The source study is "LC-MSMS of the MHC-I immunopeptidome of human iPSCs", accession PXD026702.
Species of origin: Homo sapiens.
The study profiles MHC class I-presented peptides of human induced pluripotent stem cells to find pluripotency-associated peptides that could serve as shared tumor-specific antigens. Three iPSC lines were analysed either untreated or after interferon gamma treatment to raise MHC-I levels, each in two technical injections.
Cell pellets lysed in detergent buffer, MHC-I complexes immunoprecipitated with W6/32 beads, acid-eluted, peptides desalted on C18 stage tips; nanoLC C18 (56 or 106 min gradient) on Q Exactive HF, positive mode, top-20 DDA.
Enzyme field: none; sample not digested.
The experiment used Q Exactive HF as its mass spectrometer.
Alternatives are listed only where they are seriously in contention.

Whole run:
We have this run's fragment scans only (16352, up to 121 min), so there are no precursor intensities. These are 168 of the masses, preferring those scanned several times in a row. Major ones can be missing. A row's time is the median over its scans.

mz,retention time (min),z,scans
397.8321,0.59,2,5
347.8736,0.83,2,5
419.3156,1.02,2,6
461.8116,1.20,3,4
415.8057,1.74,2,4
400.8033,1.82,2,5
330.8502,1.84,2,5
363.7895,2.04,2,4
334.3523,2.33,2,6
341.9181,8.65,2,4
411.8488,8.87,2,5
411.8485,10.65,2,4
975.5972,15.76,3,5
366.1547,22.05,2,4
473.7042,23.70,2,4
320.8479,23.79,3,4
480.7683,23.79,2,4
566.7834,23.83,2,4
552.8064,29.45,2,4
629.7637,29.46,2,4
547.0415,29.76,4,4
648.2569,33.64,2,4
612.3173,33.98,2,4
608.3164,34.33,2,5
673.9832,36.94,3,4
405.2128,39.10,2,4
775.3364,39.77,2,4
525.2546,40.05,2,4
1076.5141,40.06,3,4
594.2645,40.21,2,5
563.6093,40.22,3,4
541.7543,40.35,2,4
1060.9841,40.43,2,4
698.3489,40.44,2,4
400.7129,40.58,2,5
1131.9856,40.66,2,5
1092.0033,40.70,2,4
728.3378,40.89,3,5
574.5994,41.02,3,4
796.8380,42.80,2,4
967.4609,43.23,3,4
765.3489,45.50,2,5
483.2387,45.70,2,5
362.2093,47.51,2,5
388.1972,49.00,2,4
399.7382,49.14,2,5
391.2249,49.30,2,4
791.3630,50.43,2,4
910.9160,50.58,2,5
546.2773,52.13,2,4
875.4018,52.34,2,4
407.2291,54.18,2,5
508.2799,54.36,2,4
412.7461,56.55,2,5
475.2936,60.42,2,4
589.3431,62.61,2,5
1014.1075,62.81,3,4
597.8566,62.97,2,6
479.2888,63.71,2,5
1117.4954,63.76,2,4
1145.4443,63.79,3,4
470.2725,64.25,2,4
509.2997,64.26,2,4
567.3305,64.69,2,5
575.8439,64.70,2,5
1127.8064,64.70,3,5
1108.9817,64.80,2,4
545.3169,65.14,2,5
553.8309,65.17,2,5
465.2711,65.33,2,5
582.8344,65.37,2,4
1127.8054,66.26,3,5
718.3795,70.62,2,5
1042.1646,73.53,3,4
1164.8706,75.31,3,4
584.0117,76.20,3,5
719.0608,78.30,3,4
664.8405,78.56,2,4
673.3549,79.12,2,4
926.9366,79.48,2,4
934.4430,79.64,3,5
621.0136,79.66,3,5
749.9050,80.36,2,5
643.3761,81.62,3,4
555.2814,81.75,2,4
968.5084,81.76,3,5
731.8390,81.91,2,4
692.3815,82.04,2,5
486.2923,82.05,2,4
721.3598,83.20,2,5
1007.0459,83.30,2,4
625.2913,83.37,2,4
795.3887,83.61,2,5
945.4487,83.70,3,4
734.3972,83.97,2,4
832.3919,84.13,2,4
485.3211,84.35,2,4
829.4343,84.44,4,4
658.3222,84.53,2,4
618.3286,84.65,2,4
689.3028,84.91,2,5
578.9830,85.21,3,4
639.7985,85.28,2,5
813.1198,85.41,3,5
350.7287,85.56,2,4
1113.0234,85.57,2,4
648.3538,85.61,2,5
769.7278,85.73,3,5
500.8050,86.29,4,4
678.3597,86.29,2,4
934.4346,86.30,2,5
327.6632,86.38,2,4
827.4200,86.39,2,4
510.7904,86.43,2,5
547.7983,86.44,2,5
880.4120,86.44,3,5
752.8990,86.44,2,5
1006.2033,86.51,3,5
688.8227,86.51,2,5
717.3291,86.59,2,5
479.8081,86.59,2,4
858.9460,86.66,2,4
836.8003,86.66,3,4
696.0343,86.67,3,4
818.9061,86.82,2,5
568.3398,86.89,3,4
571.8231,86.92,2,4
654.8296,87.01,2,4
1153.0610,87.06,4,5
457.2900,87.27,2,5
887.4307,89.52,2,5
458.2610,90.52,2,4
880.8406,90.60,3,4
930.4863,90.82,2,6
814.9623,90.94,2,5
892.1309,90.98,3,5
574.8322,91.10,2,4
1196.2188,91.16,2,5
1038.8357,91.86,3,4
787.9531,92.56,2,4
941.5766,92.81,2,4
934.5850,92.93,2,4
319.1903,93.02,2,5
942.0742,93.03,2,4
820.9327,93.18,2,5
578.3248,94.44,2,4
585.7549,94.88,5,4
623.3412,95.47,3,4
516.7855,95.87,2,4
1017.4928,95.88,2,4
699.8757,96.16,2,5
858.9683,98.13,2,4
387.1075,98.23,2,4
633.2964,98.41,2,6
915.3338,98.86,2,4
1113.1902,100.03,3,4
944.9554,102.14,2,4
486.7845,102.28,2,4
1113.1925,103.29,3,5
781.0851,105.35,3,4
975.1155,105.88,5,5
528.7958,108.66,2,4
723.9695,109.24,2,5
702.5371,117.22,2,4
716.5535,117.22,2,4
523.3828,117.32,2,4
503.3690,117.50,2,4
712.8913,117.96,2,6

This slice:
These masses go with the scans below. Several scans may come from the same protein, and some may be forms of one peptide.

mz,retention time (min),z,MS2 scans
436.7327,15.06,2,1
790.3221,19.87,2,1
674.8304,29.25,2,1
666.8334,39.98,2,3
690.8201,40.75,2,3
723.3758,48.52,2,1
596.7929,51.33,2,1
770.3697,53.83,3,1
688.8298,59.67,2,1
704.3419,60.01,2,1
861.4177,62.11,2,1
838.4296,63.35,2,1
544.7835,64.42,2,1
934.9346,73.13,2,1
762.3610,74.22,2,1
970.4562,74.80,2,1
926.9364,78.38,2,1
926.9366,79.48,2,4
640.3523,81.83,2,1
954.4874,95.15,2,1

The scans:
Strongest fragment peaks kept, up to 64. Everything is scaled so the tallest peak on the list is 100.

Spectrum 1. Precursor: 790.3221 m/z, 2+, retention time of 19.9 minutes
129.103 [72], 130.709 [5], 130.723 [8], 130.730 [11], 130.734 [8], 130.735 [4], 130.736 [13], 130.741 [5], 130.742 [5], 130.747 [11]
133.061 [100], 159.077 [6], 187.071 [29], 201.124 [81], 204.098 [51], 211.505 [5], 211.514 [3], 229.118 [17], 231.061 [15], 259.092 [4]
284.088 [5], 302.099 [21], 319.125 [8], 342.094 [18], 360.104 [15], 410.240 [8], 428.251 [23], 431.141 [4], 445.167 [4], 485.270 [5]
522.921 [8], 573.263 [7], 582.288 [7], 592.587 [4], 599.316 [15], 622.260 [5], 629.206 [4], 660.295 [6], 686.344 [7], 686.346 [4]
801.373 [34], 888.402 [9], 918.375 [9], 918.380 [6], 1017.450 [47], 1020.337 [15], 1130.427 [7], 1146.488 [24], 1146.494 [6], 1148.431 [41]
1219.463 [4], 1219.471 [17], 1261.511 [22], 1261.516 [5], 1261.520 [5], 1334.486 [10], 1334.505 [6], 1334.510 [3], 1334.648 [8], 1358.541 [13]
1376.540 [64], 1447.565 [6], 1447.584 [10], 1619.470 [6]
Possible peptides:
1) DIKAGNSDSEEDDAN	near certain
What each peak is: 133.061 = y1+ | 187.071 = y2-NH3+ | 201.124 = a2+ | 204.098 = y2+ | 229.118 = b2+ | 231.061 = int. DD | 259.092 = int. EE | 302.099 = y3-NH3+ | 319.125 = y3+ | 342.094 = int. EDD-H2O | 360.104 = int. EDD | 410.240 = b4-H2O+ | 428.251 = b4+ | 431.141 = int. EDDA | 485.270 = b5+ | 582.288 = b6-NH3+ | 599.316 = b6+ | 622.260 = b12-H2O++ | 686.346 = b7+ | 801.373 = b8+ | 888.402 = b9+ | 1017.450 = b10+ | 1146.494 = b11+ | 1261.516 = b12+ | 1334.505 = y13-NH3+ | 1358.541 = b13-H2O+ | 1376.540 = b13+ | 1447.584 = b14+

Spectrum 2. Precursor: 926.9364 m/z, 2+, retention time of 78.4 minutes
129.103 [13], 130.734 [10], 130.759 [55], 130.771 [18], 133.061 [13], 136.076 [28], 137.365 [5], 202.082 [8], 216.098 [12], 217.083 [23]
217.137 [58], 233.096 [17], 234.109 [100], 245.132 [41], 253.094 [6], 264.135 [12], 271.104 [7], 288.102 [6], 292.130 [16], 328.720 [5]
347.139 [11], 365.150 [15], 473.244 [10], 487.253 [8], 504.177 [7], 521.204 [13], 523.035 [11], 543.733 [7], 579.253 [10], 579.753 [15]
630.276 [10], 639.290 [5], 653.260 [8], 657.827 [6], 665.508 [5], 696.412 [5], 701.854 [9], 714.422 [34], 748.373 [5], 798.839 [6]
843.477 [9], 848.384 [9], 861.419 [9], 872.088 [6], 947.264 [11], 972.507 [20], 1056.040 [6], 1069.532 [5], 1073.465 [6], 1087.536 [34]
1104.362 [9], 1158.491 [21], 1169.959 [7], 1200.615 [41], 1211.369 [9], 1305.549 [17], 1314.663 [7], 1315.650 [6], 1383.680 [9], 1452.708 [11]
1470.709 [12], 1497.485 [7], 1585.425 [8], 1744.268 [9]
Possible peptides:
1) MIIDKLEEDINSSMTN	near certain
What each peak is: 133.061 = y1+ | 202.082 = int. NS | 216.098 = y2-H2O+ | 217.083 = y2-NH3+ | 217.137 = a2+ | 233.096 = int. MT | 234.109 = y2+ | 245.132 = b2+ | 347.139 = y3-H2O+ | 365.150 = y3+ | 473.244 = b4+ | 521.204 = y5-H2O+ | 653.260 = y6+ | 696.412 = b6-H2O+ | 714.422 = b6+ | 861.419 = y15++ | 972.507 = b8+ | 1069.532 = b9-H2O+ | 1087.536 = b9+ | 1200.615 = b10+ | 1314.663 = b11+ | 1383.680 = b12-H2O+ | 1470.709 = b13-H2O+

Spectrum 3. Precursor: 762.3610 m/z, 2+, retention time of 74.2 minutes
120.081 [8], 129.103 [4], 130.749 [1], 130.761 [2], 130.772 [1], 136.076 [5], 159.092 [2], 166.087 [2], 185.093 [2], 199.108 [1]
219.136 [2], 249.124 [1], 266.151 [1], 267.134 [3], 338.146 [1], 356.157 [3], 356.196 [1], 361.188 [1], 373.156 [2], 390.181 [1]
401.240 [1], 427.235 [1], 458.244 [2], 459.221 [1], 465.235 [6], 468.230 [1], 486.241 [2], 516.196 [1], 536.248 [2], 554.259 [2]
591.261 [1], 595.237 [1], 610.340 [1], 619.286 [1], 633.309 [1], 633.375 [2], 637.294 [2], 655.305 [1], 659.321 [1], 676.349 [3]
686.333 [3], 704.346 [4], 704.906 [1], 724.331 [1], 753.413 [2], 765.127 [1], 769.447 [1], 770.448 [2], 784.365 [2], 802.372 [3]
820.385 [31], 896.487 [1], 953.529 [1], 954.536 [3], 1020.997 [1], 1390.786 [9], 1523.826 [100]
Possible peptides:
1) FAPSMGLPGGGSPTTF	very likely
What each peak is: 120.081 = Imm-F | 166.087 = y1+ | 249.124 = y2-H2O+ | 267.134 = y2+ | 356.157 = int. PGGGS | 373.156 = int. PSMG | 465.235 = y4+ | 486.241 = int. PSMGL | 591.261 = b6+ | 676.349 = a7+ | 686.333 = b7-H2O+ | 704.346 = b7+ | 802.372 = y9-H2O+ | 820.385 = y9+

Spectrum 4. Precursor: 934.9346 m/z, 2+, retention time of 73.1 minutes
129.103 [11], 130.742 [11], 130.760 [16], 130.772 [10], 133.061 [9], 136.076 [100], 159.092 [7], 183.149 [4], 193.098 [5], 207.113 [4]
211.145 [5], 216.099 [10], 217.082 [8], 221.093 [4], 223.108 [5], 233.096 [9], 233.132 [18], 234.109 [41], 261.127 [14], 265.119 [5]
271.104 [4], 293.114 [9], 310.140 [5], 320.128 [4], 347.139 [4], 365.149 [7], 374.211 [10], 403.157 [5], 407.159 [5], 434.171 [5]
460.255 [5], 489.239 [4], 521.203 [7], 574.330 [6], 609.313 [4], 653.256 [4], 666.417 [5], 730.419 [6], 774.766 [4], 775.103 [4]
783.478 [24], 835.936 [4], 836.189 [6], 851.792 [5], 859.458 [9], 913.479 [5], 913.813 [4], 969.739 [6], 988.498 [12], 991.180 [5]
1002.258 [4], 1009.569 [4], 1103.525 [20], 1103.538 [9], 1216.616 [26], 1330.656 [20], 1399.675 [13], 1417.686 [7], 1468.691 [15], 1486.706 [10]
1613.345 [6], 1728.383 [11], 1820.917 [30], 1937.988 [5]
Relative to scan 2, this peptide measures about 16.00 Da heavier. Recurring here: scan 2's y1+, y2+, y3+ and y6+. Shifted by that mass: that scan's b2+ to 261.127, b4+ to 489.239, b6+ to 730.419, b8+ to 988.498, b9+ to 1103.525.
Possible peptides:
1) M(+15.99)IIDKLEEDINSSMTN	near certain
What each peak is: 133.061 = y1+ | 216.099 = y2-H2O+ | 217.082 = y2-NH3+ | 233.132 = a2+ | 234.109 = y2+ | 261.127 = b2+ | 320.128 = int. SMT | 347.139 = y3-H2O+ | 365.149 = y3+ | 374.211 = b3+ | 407.159 = int. SSMT | 434.171 = y4-H2O+ | 489.239 = b4+ | 521.203 = y5-H2O+ | 653.256 = y6+ | 666.417 = b6-CH4SO+ | 730.419 = b6+ | 859.458 = b7+ | 988.498 = b8+ | 1103.525 = b9+ | 1216.616 = b10+ | 1330.656 = b11+ | 1399.675 = b12-H2O+ | 1417.686 = b12+ | 1486.706 = b13-H2O+

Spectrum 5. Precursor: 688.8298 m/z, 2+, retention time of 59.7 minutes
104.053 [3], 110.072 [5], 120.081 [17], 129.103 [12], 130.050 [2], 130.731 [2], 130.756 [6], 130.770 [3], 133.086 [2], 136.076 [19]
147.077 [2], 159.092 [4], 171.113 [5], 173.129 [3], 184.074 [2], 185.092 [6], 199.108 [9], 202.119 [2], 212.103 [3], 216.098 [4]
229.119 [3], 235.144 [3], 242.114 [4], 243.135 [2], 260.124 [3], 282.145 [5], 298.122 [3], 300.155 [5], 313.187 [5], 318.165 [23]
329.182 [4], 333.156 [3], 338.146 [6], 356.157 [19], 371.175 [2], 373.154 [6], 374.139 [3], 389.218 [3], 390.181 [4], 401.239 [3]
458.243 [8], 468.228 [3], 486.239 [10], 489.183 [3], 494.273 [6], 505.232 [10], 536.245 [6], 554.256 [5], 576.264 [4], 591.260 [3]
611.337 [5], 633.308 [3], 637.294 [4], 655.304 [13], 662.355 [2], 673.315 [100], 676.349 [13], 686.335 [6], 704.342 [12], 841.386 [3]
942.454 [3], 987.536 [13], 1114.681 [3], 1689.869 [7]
Relative to scan 3, this peptide measures about 147.06 Da lighter. The peaks in common include that scan's b6+ and b7+. Shifted by that mass: that scan's y4+ to 318.165 (y3+ here), y9+ to 673.315 (y8+ here).
Possible peptides:
1) FAPSMGLPGGGSPTT	very likely
What each peak is: 104.053 = Imm-M | 120.081 = Imm-F | 212.103 = int. PGG | 242.114 = int. GSP | 300.155 = y3-H2O+ | 318.165 = y3+ | 356.157 = int. PGGGS | 373.154 = int. PSMG | 486.239 = int. PSMGL | 576.264 = y7+ | 591.260 = b6+ | 655.304 = y8-H2O+ | 673.315 = y8+ | 676.349 = a7+ | 686.335 = b7-H2O+ | 704.342 = b7+

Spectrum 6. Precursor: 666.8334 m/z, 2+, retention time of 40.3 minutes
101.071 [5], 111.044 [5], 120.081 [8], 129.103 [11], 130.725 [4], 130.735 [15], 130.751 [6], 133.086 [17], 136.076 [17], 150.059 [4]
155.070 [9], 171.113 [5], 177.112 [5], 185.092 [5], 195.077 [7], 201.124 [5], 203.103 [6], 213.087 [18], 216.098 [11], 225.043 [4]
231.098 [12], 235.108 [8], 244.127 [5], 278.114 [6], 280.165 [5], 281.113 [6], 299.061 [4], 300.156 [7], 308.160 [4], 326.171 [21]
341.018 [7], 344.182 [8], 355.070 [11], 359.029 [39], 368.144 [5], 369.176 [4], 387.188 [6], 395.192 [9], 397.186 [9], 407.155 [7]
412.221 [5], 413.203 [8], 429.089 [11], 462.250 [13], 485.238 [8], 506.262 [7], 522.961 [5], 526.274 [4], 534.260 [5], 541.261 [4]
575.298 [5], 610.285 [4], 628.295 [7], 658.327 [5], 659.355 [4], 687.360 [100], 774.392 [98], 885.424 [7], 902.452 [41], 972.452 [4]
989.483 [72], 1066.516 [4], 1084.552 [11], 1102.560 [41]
Possible peptides:
1) ETLSQSPQGRVM	near certain
What each peak is: 101.071 = Imm-Q | 150.059 = y1+ | 185.092 = int. SP | 201.124 = int. LS | 203.103 = a2+ | 213.087 = b2-H2O+ | 216.098 = int. SQ | 231.098 = b2+ | 326.171 = b3-H2O+ | 344.182 = b3+ | 413.203 = b4-H2O+ | 462.250 = y4+ | 534.260 = b10-NH3++ | 541.261 = b5-H2O+ | 628.295 = b6-H2O+ | 687.360 = y6+ | 774.392 = y7+ | 885.424 = y8-NH3+ | 902.452 = y8+ | 972.452 = y9-NH3+ | 989.483 = y9+ | 1102.560 = y10+

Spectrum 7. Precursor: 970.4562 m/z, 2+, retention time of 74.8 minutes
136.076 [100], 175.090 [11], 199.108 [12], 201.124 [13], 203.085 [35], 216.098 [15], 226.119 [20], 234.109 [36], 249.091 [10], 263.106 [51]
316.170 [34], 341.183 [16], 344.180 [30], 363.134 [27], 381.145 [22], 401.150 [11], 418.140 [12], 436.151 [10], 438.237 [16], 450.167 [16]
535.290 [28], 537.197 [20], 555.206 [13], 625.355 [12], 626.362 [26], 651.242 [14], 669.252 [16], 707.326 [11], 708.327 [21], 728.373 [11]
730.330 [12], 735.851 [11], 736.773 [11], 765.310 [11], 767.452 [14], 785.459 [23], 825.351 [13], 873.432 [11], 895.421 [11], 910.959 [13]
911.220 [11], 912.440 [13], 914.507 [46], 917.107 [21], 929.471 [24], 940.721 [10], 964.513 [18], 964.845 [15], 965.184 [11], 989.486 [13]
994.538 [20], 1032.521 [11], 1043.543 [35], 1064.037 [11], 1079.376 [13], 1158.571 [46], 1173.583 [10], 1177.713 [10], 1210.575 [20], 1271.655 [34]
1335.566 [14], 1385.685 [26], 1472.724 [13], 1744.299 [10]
Possible peptides:
1) AMIIDKLEEDINSSM(+15.99)TN	near certain
What each peak is: 175.090 = a2+ | 203.085 = b2+ | 216.098 = y2-H2O+ | 234.109 = y2+ | 249.091 = int. M(+15.99)T | 316.170 = b3+ | 363.134 = y3-H2O+ | 381.145 = y3+ | 436.151 = int. NSSM(+15.99) | 450.167 = y4-H2O+ | 537.197 = y5-H2O+ | 555.206 = y5+ | 651.242 = y6-H2O+ | 669.252 = y6+ | 765.310 = y7-NH3+ | 767.452 = b7-H2O+ | 785.459 = b7+ | 895.421 = b16-H2O++ | 914.507 = b8+ | 1043.543 = b9+ | 1158.571 = b10+ | 1271.655 = b11+ | 1385.685 = b12+ | 1472.724 = b13+

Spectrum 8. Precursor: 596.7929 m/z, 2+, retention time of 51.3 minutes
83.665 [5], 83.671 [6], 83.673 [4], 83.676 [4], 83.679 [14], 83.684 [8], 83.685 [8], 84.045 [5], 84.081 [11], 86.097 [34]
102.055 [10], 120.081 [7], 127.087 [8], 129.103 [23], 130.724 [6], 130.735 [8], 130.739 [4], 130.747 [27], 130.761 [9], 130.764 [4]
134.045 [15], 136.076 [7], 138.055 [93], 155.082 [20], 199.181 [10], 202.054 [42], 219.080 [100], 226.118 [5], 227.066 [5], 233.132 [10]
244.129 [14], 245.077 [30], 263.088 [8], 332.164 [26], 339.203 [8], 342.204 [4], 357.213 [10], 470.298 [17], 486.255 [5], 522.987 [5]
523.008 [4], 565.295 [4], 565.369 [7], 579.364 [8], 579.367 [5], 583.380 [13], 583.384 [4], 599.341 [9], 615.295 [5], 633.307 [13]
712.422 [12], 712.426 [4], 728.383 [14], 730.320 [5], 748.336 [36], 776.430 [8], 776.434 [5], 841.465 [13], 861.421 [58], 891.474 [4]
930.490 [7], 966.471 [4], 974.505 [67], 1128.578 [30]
Possible peptides:
1) AM(+15.99)IIDKLEED	near certain
What each peak is: 84.045 = Imm-E-H2O | 84.081 = Imm-K-NH3 | 86.097 = Imm-L/I | 102.055 = Imm-E | 134.045 = y1+ | 155.082 = b2-CH4SO+ | 219.080 = b2+ | 244.129 = int. DK | 245.077 = y2-H2O+ | 263.088 = y2+ | 332.164 = b3+ | 342.204 = int. IID | 357.213 = int. IDK | 470.298 = int. IIDK | 486.255 = int. DKLE | 615.295 = y5-H2O+ | 633.307 = y5+ | 730.320 = y6-H2O+ | 748.336 = y6+ | 861.421 = y7+ | 930.490 = b8+ | 974.505 = y8+

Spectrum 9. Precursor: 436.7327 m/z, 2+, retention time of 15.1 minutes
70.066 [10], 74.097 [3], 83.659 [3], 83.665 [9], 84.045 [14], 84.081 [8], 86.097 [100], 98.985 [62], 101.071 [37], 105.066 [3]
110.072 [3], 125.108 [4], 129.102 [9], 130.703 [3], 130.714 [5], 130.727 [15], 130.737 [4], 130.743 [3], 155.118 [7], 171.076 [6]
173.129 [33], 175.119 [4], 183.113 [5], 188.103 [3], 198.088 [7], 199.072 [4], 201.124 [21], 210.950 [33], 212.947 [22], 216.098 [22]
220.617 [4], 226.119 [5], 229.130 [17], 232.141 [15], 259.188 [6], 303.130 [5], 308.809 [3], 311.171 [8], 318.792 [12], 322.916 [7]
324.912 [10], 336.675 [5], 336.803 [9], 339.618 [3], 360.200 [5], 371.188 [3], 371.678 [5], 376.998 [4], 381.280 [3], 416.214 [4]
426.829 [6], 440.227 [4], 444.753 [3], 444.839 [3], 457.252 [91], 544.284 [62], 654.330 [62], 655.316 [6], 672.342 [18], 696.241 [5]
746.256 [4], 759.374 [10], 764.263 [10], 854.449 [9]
Possible peptides:
1) LSQSPQGR	near certain
What each peak is: 70.066 = Imm-P | 84.045 = Imm-Q-NH3 | 86.097 = Imm-L/I | 101.071 = Imm-Q | 173.129 = a2+ | 175.119 = y1+ | 183.113 = b2-H2O+ | 188.103 = int. SQ-CO | 198.088 = int. SQ-H2O | 201.124 = b2+ | 216.098 = int. SQ | 220.617 = y4-NH3++ | 226.119 = int. PQ | 229.130 = y4++ | 232.141 = y2+ | 303.130 = int. SQS | 311.171 = b3-H2O+ | 336.675 = y6++ | 360.200 = y3+ | 371.188 = y7-H2O++ | 371.678 = y7-NH3++ | 416.214 = b4+ | 440.227 = y4-NH3+ | 457.252 = y4+ | 544.284 = y5+ | 654.330 = y6-H2O+ | 655.316 = y6-NH3+ | 672.342 = y6+ | 759.374 = y7+

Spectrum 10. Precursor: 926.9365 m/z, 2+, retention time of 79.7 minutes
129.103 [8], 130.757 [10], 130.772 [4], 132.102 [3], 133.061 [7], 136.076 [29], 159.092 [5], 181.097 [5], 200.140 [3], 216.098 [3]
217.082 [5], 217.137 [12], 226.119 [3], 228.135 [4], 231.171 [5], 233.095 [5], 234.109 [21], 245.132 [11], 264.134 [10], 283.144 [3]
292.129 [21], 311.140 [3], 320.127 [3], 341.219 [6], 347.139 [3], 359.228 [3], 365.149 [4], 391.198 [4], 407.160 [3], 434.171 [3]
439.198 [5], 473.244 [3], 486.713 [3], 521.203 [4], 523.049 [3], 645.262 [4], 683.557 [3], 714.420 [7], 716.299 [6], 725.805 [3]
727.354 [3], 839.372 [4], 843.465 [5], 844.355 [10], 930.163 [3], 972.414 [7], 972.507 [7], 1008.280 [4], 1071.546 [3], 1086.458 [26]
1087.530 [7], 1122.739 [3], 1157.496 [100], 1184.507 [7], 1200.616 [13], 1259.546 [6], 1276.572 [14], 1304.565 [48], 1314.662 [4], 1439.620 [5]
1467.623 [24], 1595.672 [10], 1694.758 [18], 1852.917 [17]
Same precursor as scan 2. Shared peaks include scan 2's b6+, b8+, b9+, b10+, b11+, y1+, y2+ and y3+.
Possible peptides:
1) MIIDKLEEDINSSMTN	near certain
What each peak is: 133.061 = y1+ | 216.098 = y2-H2O+ | 217.082 = y2-NH3+ | 217.137 = a2+ | 234.109 = y2+ | 245.132 = b2+ | 347.139 = y3-H2O+ | 365.149 = y3+ | 434.171 = y4-H2O+ | 473.244 = b4+ | 521.203 = y5-H2O+ | 714.420 = b6+ | 843.465 = b7+ | 972.507 = b8+ | 1087.530 = b9+ | 1200.616 = b10+ | 1314.662 = b11+

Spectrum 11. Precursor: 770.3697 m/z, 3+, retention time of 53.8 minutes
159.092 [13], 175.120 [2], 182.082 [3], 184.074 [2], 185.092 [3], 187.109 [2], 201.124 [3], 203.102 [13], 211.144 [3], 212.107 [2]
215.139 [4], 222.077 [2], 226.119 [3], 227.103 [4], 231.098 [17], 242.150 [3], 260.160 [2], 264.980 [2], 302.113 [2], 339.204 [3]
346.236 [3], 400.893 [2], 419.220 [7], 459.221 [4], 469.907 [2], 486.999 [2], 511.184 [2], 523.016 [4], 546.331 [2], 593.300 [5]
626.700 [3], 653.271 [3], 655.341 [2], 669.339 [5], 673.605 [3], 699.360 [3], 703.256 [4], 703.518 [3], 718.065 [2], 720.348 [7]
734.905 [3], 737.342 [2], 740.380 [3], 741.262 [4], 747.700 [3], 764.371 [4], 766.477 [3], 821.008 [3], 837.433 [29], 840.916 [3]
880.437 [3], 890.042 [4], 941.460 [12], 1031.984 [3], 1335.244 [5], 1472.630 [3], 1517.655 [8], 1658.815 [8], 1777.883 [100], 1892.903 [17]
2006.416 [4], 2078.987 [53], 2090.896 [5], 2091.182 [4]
Possible peptides:
1) TEWDPLQTEKEDPAGQARHT	very likely
What each peak is: 159.092 = Imm-W | 203.102 = a2+ | 211.144 = int. PL | 226.119 = int. PAG | 231.098 = b2+ | 242.150 = int. LQ | 302.113 = int. WD | 339.204 = int. PLQ | 419.220 = y8++ | 669.339 = y6+ | 720.348 = y13++ | 740.380 = y7+ | 837.433 = y8+ | 840.916 = y15++ | 880.437 = y16-H2O++ | 1777.883 = y16+ | 1892.903 = y17+ | 2078.987 = y18+

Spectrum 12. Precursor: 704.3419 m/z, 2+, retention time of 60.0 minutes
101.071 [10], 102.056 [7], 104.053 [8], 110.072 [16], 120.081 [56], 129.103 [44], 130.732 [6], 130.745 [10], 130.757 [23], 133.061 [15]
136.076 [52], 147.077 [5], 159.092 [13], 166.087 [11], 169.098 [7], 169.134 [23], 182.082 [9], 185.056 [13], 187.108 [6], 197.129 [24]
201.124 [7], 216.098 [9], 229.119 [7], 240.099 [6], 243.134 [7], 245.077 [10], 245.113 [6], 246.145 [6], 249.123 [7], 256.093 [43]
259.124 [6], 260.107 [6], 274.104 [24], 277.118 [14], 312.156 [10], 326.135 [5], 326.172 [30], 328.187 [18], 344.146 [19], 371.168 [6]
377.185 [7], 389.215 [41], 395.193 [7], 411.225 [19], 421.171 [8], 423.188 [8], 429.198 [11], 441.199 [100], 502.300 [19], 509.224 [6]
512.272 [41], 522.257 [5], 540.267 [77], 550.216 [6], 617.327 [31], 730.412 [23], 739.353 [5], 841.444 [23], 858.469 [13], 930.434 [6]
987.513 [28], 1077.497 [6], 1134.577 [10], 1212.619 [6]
Possible peptides:
1) DSAFEQLDIKAGN	near certain
What each peak is: 101.071 = Imm-Q | 102.056 = Imm-E | 120.081 = Imm-F | 133.061 = y1+ | 185.056 = b2-H2O+ | 256.093 = b3-H2O+ | 274.104 = b3+ | 389.215 = y4+ | 421.171 = b4+ | 502.300 = y5+ | 550.216 = b5+ | 617.327 = y6+ | 730.412 = y7+ | 841.444 = y8-NH3+ | 858.469 = y8+ | 987.513 = y9+ | 1134.577 = y10+

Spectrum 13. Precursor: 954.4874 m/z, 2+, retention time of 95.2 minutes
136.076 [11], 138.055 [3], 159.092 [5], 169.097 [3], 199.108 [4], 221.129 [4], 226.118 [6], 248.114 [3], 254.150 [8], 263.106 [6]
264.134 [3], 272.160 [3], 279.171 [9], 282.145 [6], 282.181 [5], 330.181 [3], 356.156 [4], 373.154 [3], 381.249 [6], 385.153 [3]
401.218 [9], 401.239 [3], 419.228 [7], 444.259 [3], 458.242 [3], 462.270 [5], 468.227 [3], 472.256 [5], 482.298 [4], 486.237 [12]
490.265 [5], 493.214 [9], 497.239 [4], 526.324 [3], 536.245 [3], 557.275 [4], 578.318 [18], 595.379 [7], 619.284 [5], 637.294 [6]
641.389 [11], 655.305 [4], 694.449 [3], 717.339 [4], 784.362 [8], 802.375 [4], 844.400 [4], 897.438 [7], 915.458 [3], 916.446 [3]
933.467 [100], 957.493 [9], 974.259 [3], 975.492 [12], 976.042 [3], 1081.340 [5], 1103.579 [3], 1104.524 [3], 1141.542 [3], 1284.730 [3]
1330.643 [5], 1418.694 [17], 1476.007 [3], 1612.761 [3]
Possible peptides:
1) ASLFAPSMGLPGGGSPTTFL	very likely
What each peak is: 169.097 = int. AP | 199.108 = int. PT | 254.150 = b3-H2O+ | 272.160 = b3+ | 279.171 = y2+ | 356.156 = int. PGGGS | 373.154 = int. PSMG | 401.218 = b4-H2O+ | 419.228 = b4+ | 462.270 = a5+ | 472.256 = b5-H2O+ | 486.237 = int. PSMGL | 490.265 = b5+ | 578.318 = y5+ | 844.400 = b9-H2O+ | 915.458 = y10-H2O+ | 933.467 = y10+ | 957.493 = b10-H2O+ | 975.492 = b10+ | 1103.579 = y12+ | 1330.643 = b15+ | 1418.694 = y15+

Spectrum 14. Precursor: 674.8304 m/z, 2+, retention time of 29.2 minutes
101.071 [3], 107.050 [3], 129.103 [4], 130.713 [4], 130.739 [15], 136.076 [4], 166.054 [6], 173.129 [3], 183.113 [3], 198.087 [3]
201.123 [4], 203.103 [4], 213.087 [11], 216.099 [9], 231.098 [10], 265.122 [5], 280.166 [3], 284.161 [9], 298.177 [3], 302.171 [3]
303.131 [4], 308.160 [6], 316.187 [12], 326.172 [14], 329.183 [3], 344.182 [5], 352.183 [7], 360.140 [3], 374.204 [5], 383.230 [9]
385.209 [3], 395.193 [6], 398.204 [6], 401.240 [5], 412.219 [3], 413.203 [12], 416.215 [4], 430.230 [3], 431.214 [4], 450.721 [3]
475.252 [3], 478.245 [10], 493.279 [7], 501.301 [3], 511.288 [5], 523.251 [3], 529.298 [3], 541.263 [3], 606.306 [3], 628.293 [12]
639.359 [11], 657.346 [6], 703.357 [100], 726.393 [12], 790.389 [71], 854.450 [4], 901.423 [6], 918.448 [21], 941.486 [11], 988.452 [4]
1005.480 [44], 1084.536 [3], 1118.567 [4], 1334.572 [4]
Against scan 6, the neutral mass is about 15.99 Da heavier. Shared peaks include that scan's b2+ and b3+. Moved by the same mass: scan 6's y1+ to 166.054, y4+ to 478.245, y6+ to 703.357, y7+ to 790.389, y8+ to 918.448.
Possible peptides:
1) ETLSQSPQGRVM(+15.99)	near certain
What each peak is: 101.071 = Imm-Q | 166.054 = y1+ | 198.087 = int. SQ-H2O | 201.123 = y2-CH4SO+ | 203.103 = a2+ | 213.087 = b2-H2O+ | 216.099 = int. SQ | 231.098 = b2+ | 265.122 = y2+ | 284.161 = int. TLS-H2O | 302.171 = int. TLS | 303.131 = int. SQS | 316.187 = a3+ | 326.172 = b3-H2O+ | 329.183 = int. LSQ | 344.182 = b3+ | 352.183 = y6++ | 413.203 = b4-H2O+ | 416.215 = int. LSQS | 430.230 = int. TLSQ | 431.214 = b4+ | 450.721 = y8-H2O++ | 478.245 = y4+ | 541.263 = b5-H2O+ | 606.306 = y5+ | 628.293 = b6-H2O+ | 639.359 = y6-CH4SO+ | 703.357 = y6+ | 726.393 = y7-CH4SO+ | 790.389 = y7+ | 854.450 = y8-CH4SO+ | 901.423 = y8-NH3+ | 918.448 = y8+ | 941.486 = y9-CH4SO+ | 988.452 = y9-NH3+ | 1005.480 = y9+ | 1084.536 = b10+ | 1118.567 = y10+

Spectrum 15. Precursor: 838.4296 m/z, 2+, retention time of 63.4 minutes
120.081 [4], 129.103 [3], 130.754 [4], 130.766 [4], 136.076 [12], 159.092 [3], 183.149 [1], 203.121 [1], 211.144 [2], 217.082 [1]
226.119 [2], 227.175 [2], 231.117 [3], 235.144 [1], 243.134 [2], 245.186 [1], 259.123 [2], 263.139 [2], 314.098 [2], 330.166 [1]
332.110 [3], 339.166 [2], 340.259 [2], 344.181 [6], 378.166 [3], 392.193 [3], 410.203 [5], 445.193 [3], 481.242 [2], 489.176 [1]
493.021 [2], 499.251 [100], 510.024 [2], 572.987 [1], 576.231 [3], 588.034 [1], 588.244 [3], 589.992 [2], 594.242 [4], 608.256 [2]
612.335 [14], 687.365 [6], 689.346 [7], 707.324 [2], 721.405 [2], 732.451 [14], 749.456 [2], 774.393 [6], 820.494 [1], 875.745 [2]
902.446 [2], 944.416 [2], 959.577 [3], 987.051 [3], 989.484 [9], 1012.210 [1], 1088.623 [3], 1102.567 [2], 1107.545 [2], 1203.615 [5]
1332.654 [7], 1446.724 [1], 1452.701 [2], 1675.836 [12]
Compared with scan 6, the neutral mass is about 343.19 Da heavier. Recurring here: that scan's y8+ and y10+. Moved by the same mass: scan 6's b3+ to 687.365 (b6+ here), y9+ to 1332.654 (y12+ here).
Possible peptides:
1) VMLETLSQSPQGRVM	very likely
What each peak is: 203.121 = a2+ | 231.117 = b2+ | 687.365 = b6+ | 774.393 = b7+ | 902.446 = y8+ | 989.484 = b9+ | 1102.567 = y10+ | 1203.615 = y11+ | 1332.654 = y12+ | 1675.836 = precursor+

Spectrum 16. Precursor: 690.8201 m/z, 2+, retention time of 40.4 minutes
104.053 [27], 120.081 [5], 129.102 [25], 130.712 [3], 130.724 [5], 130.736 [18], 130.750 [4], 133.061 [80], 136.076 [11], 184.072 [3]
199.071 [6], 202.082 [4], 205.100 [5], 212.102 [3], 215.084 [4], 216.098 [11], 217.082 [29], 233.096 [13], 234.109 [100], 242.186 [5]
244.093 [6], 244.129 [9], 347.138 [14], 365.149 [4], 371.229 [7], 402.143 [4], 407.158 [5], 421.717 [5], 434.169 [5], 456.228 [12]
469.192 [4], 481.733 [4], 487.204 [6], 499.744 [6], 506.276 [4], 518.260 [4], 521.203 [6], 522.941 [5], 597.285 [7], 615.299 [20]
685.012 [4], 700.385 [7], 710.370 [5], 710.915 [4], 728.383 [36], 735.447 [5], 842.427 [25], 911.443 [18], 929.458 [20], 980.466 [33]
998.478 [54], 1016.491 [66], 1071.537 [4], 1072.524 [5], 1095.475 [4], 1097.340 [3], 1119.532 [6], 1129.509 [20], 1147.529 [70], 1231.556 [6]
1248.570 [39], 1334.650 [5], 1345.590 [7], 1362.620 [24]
Compared with scan 2, this peptide measures about 472.23 Da lighter. The peaks in common include scan 2's y1+, y2+ and y3+. Moved by the same mass: scan 2's b6+ to 242.186 (b2+ here), b9+ to 615.299 (b5+ here), b10+ to 728.383 (b6+ here), b11+ to 842.427 (b7+ here).
Possible peptides:
1) KLEEDINSSMTN	near certain
What each peak is: 104.053 = Imm-M | 133.061 = y1+ | 184.072 = int. NS-H2O | 202.082 = int. NS | 205.100 = int. MT-CO | 215.084 = int. MT-H2O | 216.098 = y2-H2O+ | 217.082 = y2-NH3+ | 233.096 = int. MT | 234.109 = y2+ | 242.186 = b2+ | 347.138 = y3-H2O+ | 365.149 = y3+ | 371.229 = b3+ | 407.158 = int. SSMT | 421.717 = b7++ | 434.169 = y4-H2O+ | 456.228 = b8-H2O++ | 487.204 = int. LEED | 499.744 = b9-H2O++ | 521.203 = y5-H2O+ | 597.285 = b5-H2O+ | 615.299 = b5+ | 700.385 = a6+ | 710.370 = b6-H2O+ | 728.383 = b6+ | 842.427 = b7+ | 911.443 = b8-H2O+ | 929.458 = b8+ | 998.478 = b9-H2O+ | 1016.491 = b9+ | 1119.532 = a10+ | 1147.529 = b10+ | 1231.556 = b11-NH3+ | 1248.570 = b11+

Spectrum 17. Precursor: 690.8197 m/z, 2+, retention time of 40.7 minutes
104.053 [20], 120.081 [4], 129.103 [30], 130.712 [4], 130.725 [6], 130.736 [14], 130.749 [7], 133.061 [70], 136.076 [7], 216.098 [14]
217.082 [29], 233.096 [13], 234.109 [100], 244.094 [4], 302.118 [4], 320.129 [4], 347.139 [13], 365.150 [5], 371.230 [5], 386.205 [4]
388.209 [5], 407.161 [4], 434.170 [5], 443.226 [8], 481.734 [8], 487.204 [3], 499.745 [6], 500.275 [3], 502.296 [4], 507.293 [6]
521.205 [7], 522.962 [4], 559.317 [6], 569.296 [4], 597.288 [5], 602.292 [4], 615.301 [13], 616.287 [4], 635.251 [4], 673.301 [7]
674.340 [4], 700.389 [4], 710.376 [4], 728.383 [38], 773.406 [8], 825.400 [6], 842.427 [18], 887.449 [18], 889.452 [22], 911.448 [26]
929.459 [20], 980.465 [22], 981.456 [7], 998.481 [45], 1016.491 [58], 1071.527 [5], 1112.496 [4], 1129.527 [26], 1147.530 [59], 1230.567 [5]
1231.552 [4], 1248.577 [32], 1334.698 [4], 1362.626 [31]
The same precursor as scan 16 and at about the same time. Recurring here: scan 16's b7+, b8+, b9+, b10+, b11+, y1+, y2+ and y3+.
Possible peptides:
1) KLEEDINSSMTN	near certain
What each peak is: 104.053 = Imm-M | 133.061 = y1+ | 216.098 = y2-H2O+ | 217.082 = y2-NH3+ | 233.096 = int. MT | 234.109 = y2+ | 302.118 = int. SMT-H2O | 320.129 = int. SMT | 347.139 = y3-H2O+ | 365.150 = y3+ | 371.230 = b3+ | 407.161 = int. SSMT | 434.170 = y4-H2O+ | 487.204 = int. LEED | 499.745 = b9-H2O++ | 500.275 = b4+ | 521.205 = y5-H2O+ | 597.288 = b5-H2O+ | 615.301 = b5+ | 635.251 = y6-H2O+ | 700.389 = a6+ | 710.376 = b6-H2O+ | 728.383 = b6+ | 825.400 = b7-NH3+ | 842.427 = b7+ | 911.448 = b8-H2O+ | 929.459 = b8+ | 998.481 = b9-H2O+ | 1016.491 = b9+ | 1129.527 = b10-H2O+ | 1147.530 = b10+ | 1230.567 = b11-H2O+ | 1231.552 = b11-NH3+ | 1248.577 = b11+

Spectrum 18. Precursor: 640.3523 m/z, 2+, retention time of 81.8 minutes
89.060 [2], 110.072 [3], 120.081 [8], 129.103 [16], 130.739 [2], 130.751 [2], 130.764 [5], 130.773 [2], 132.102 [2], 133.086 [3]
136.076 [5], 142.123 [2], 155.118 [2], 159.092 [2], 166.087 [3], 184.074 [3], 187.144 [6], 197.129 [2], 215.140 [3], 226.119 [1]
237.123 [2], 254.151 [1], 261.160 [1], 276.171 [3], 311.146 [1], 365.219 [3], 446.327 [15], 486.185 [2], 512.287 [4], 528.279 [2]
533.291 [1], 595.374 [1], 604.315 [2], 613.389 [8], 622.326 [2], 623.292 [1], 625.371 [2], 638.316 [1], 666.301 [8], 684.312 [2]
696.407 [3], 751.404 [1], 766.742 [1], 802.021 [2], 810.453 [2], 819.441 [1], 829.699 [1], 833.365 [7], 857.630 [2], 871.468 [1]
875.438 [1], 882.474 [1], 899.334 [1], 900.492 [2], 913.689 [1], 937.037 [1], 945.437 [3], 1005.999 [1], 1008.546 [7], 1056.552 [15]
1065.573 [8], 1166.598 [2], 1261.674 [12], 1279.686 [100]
Possible peptides:
1) LTGPTNAIFKAF	very likely
What each peak is: 120.081 = Imm-F | 166.087 = y1+ | 187.144 = a2+ | 197.129 = b2-H2O+ | 215.140 = b2+ | 237.123 = y2+ | 254.151 = b3-H2O+ | 365.219 = y3+ | 512.287 = y4+ | 533.291 = y10++ | 625.371 = y5+ | 638.316 = b7-NH3+ | 696.407 = y6+ | 751.404 = b8-NH3+ | 810.453 = y7+ | 1008.546 = y9+ | 1065.573 = y10+

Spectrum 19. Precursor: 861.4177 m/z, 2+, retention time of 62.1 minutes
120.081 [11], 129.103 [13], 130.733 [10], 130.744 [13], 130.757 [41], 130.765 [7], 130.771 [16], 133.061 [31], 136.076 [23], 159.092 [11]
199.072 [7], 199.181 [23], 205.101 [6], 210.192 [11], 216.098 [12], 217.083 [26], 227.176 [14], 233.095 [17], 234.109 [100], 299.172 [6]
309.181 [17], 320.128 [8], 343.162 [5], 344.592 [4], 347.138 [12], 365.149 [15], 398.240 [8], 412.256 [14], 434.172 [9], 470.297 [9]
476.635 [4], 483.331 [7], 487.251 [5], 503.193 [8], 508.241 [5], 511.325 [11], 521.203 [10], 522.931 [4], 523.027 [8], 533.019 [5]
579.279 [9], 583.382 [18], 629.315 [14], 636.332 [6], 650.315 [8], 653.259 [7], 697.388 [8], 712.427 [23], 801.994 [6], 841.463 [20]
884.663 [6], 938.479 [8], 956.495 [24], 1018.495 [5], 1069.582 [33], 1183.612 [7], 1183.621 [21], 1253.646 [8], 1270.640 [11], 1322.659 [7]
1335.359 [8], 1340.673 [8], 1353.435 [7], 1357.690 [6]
Compared with scan 2, this peptide measures about 131.04 Da lighter. Recurring here: that scan's y1+, y2+, y3+ and y6+. Moved by the same mass: that scan's b6+ to 583.382 (b5+ here), b8+ to 841.463 (b7+ here), b9+ to 956.495 (b8+ here), b10+ to 1069.582 (b9+ here), b11+ to 1183.621 (b10+ here).
Possible peptides:
1) IIDKLEEDINSSMTN	near certain
What each peak is: 133.061 = y1+ | 199.181 = a2+ | 205.101 = int. MT-CO | 216.098 = y2-H2O+ | 217.083 = y2-NH3+ | 227.176 = b2+ | 233.095 = int. MT | 234.109 = y2+ | 320.128 = int. SMT | 343.162 = int. DIN | 347.138 = y3-H2O+ | 365.149 = y3+ | 434.172 = y4-H2O+ | 470.297 = b4+ | 521.203 = y5-H2O+ | 583.382 = b5+ | 653.259 = y6+ | 712.427 = b6+ | 841.463 = b7+ | 938.479 = b8-H2O+ | 956.495 = b8+ | 1069.582 = b9+ | 1183.621 = b10+ | 1270.640 = b11+ | 1340.673 = b12-NH3+ | 1357.690 = b12+

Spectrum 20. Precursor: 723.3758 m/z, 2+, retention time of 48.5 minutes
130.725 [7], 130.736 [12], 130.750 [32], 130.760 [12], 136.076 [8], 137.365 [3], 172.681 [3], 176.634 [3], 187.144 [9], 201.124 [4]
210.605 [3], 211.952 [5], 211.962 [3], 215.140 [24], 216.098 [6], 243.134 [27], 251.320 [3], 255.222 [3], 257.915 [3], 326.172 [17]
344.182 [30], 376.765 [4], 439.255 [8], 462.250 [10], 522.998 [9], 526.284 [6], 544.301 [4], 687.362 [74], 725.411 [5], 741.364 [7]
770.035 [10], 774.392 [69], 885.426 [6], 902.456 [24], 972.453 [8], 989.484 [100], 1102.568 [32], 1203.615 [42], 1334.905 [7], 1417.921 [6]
Compared with scan 6, the neutral mass is about 113.08 Da heavier. Recurring here: that scan's y4+, y6+, y7+, y8+, y9+ and y10+. Shifted by that mass: that scan's b2+ to 344.182 (b3+ here).
Possible peptides:
1) LETLSQSPQGRVM	near certain
What each peak is: 201.124 = int. LS | 215.140 = a2+ | 216.098 = int. SQ | 243.134 = b2+ | 326.172 = b3-H2O+ | 344.182 = b3+ | 439.255 = b4-H2O+ | 462.250 = y4+ | 526.284 = b5-H2O+ | 544.301 = b5+ | 687.362 = y6+ | 774.392 = y7+ | 885.426 = y8-NH3+ | 902.456 = y8+ | 972.453 = y9-NH3+ | 989.484 = y9+ | 1102.568 = y10+ | 1203.615 = y11+

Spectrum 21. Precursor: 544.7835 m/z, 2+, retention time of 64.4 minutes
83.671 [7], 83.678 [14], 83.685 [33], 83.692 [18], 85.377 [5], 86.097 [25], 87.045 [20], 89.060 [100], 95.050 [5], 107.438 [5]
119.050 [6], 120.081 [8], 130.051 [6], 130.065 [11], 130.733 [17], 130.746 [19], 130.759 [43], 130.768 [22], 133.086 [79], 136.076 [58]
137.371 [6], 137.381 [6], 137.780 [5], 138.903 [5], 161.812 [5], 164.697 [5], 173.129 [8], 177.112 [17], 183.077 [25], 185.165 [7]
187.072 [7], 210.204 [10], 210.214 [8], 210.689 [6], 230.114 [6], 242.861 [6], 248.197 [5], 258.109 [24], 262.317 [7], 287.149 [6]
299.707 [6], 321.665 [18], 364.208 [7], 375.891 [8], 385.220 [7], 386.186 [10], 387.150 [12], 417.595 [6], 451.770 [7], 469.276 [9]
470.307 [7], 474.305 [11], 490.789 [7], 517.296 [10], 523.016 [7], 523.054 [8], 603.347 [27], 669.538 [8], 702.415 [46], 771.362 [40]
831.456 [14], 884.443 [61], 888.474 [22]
Possible peptides:
1) (+42.01)-SAGEVERLVS	near certain
What each peak is: 86.097 = Imm-L/I | 130.051 = b1+ | 183.077 = b2-H2O+ | 230.114 = a3+ | 258.109 = b3+ | 385.220 = int. VER | 386.186 = b7++ | 387.150 = b4+ | 474.305 = y4+ | 603.347 = y5+ | 702.415 = y6+ | 771.362 = b7+ | 831.456 = y7+ | 884.443 = b8+ | 888.474 = y8+

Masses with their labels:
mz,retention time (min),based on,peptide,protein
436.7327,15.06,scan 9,LSQSPQGR,PCBP1
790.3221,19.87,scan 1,DIKAGNSDSEEDDAN,WASHC2A (or a close relative)
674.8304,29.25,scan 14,ETLSQSPQGRVM(+15.99),PCBP1
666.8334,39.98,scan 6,ETLSQSPQGRVM,PCBP1
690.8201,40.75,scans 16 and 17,KLEEDINSSMTN,PCBP1
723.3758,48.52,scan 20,LETLSQSPQGRVM,PCBP1
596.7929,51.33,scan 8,AM(+15.99)IIDKLEED,PCBP1 (or a close relative)
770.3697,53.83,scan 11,TEWDPLQTEKEDPAGQARHT,IFT43
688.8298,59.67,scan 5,FAPSMGLPGGGSPTT,ZFP36L1
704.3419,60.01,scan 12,DSAFEQLDIKAGN,WASHC2A (or a close relative)
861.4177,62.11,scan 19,IIDKLEEDINSSMTN,PCBP1
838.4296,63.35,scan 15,VMLETLSQSPQGRVM,PCBP1
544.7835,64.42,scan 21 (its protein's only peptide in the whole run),(+42.01)-SAGEVERLVS,FIP1L1 (rests on one peptide)
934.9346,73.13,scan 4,M(+15.99)IIDKLEEDINSSMTN,PCBP1
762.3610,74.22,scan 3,FAPSMGLPGGGSPTTF,ZFP36L1
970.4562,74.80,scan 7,AMIIDKLEEDINSSM(+15.99)TN,PCBP1
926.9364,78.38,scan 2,MIIDKLEEDINSSMTN,PCBP1
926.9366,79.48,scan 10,MIIDKLEEDINSSMTN,PCBP1
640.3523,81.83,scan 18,LTGPTNAIFKAF,PCBP1
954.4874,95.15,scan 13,ASLFAPSMGLPGGGSPTTFL,ZFP36L1

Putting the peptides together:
- Scans 1 and 12: 2 peptides of WASH complex subunit 2A (WASHC2A, Q641Q2). These scans cover residues 145-166 of its 1341 residues. Each could also come from a close relative.
- Scans 2, 4, 6, 7, 8, 9, 10, 14, 15, 16, 17, 18, 19 and 20: 10 peptides of Poly(rC)-binding protein 1 (PCBP1, Q15365). These scans cover residues 61-89 and 165-179 of its 356 residues. 1 of the peptides could also come from a close relative.
- Scans 3, 5 and 13: 3 peptides of mRNA decay activator protein ZFP36L1 (ZFP36L1, Q07352). These scans cover residues 259-278 of its 338 residues.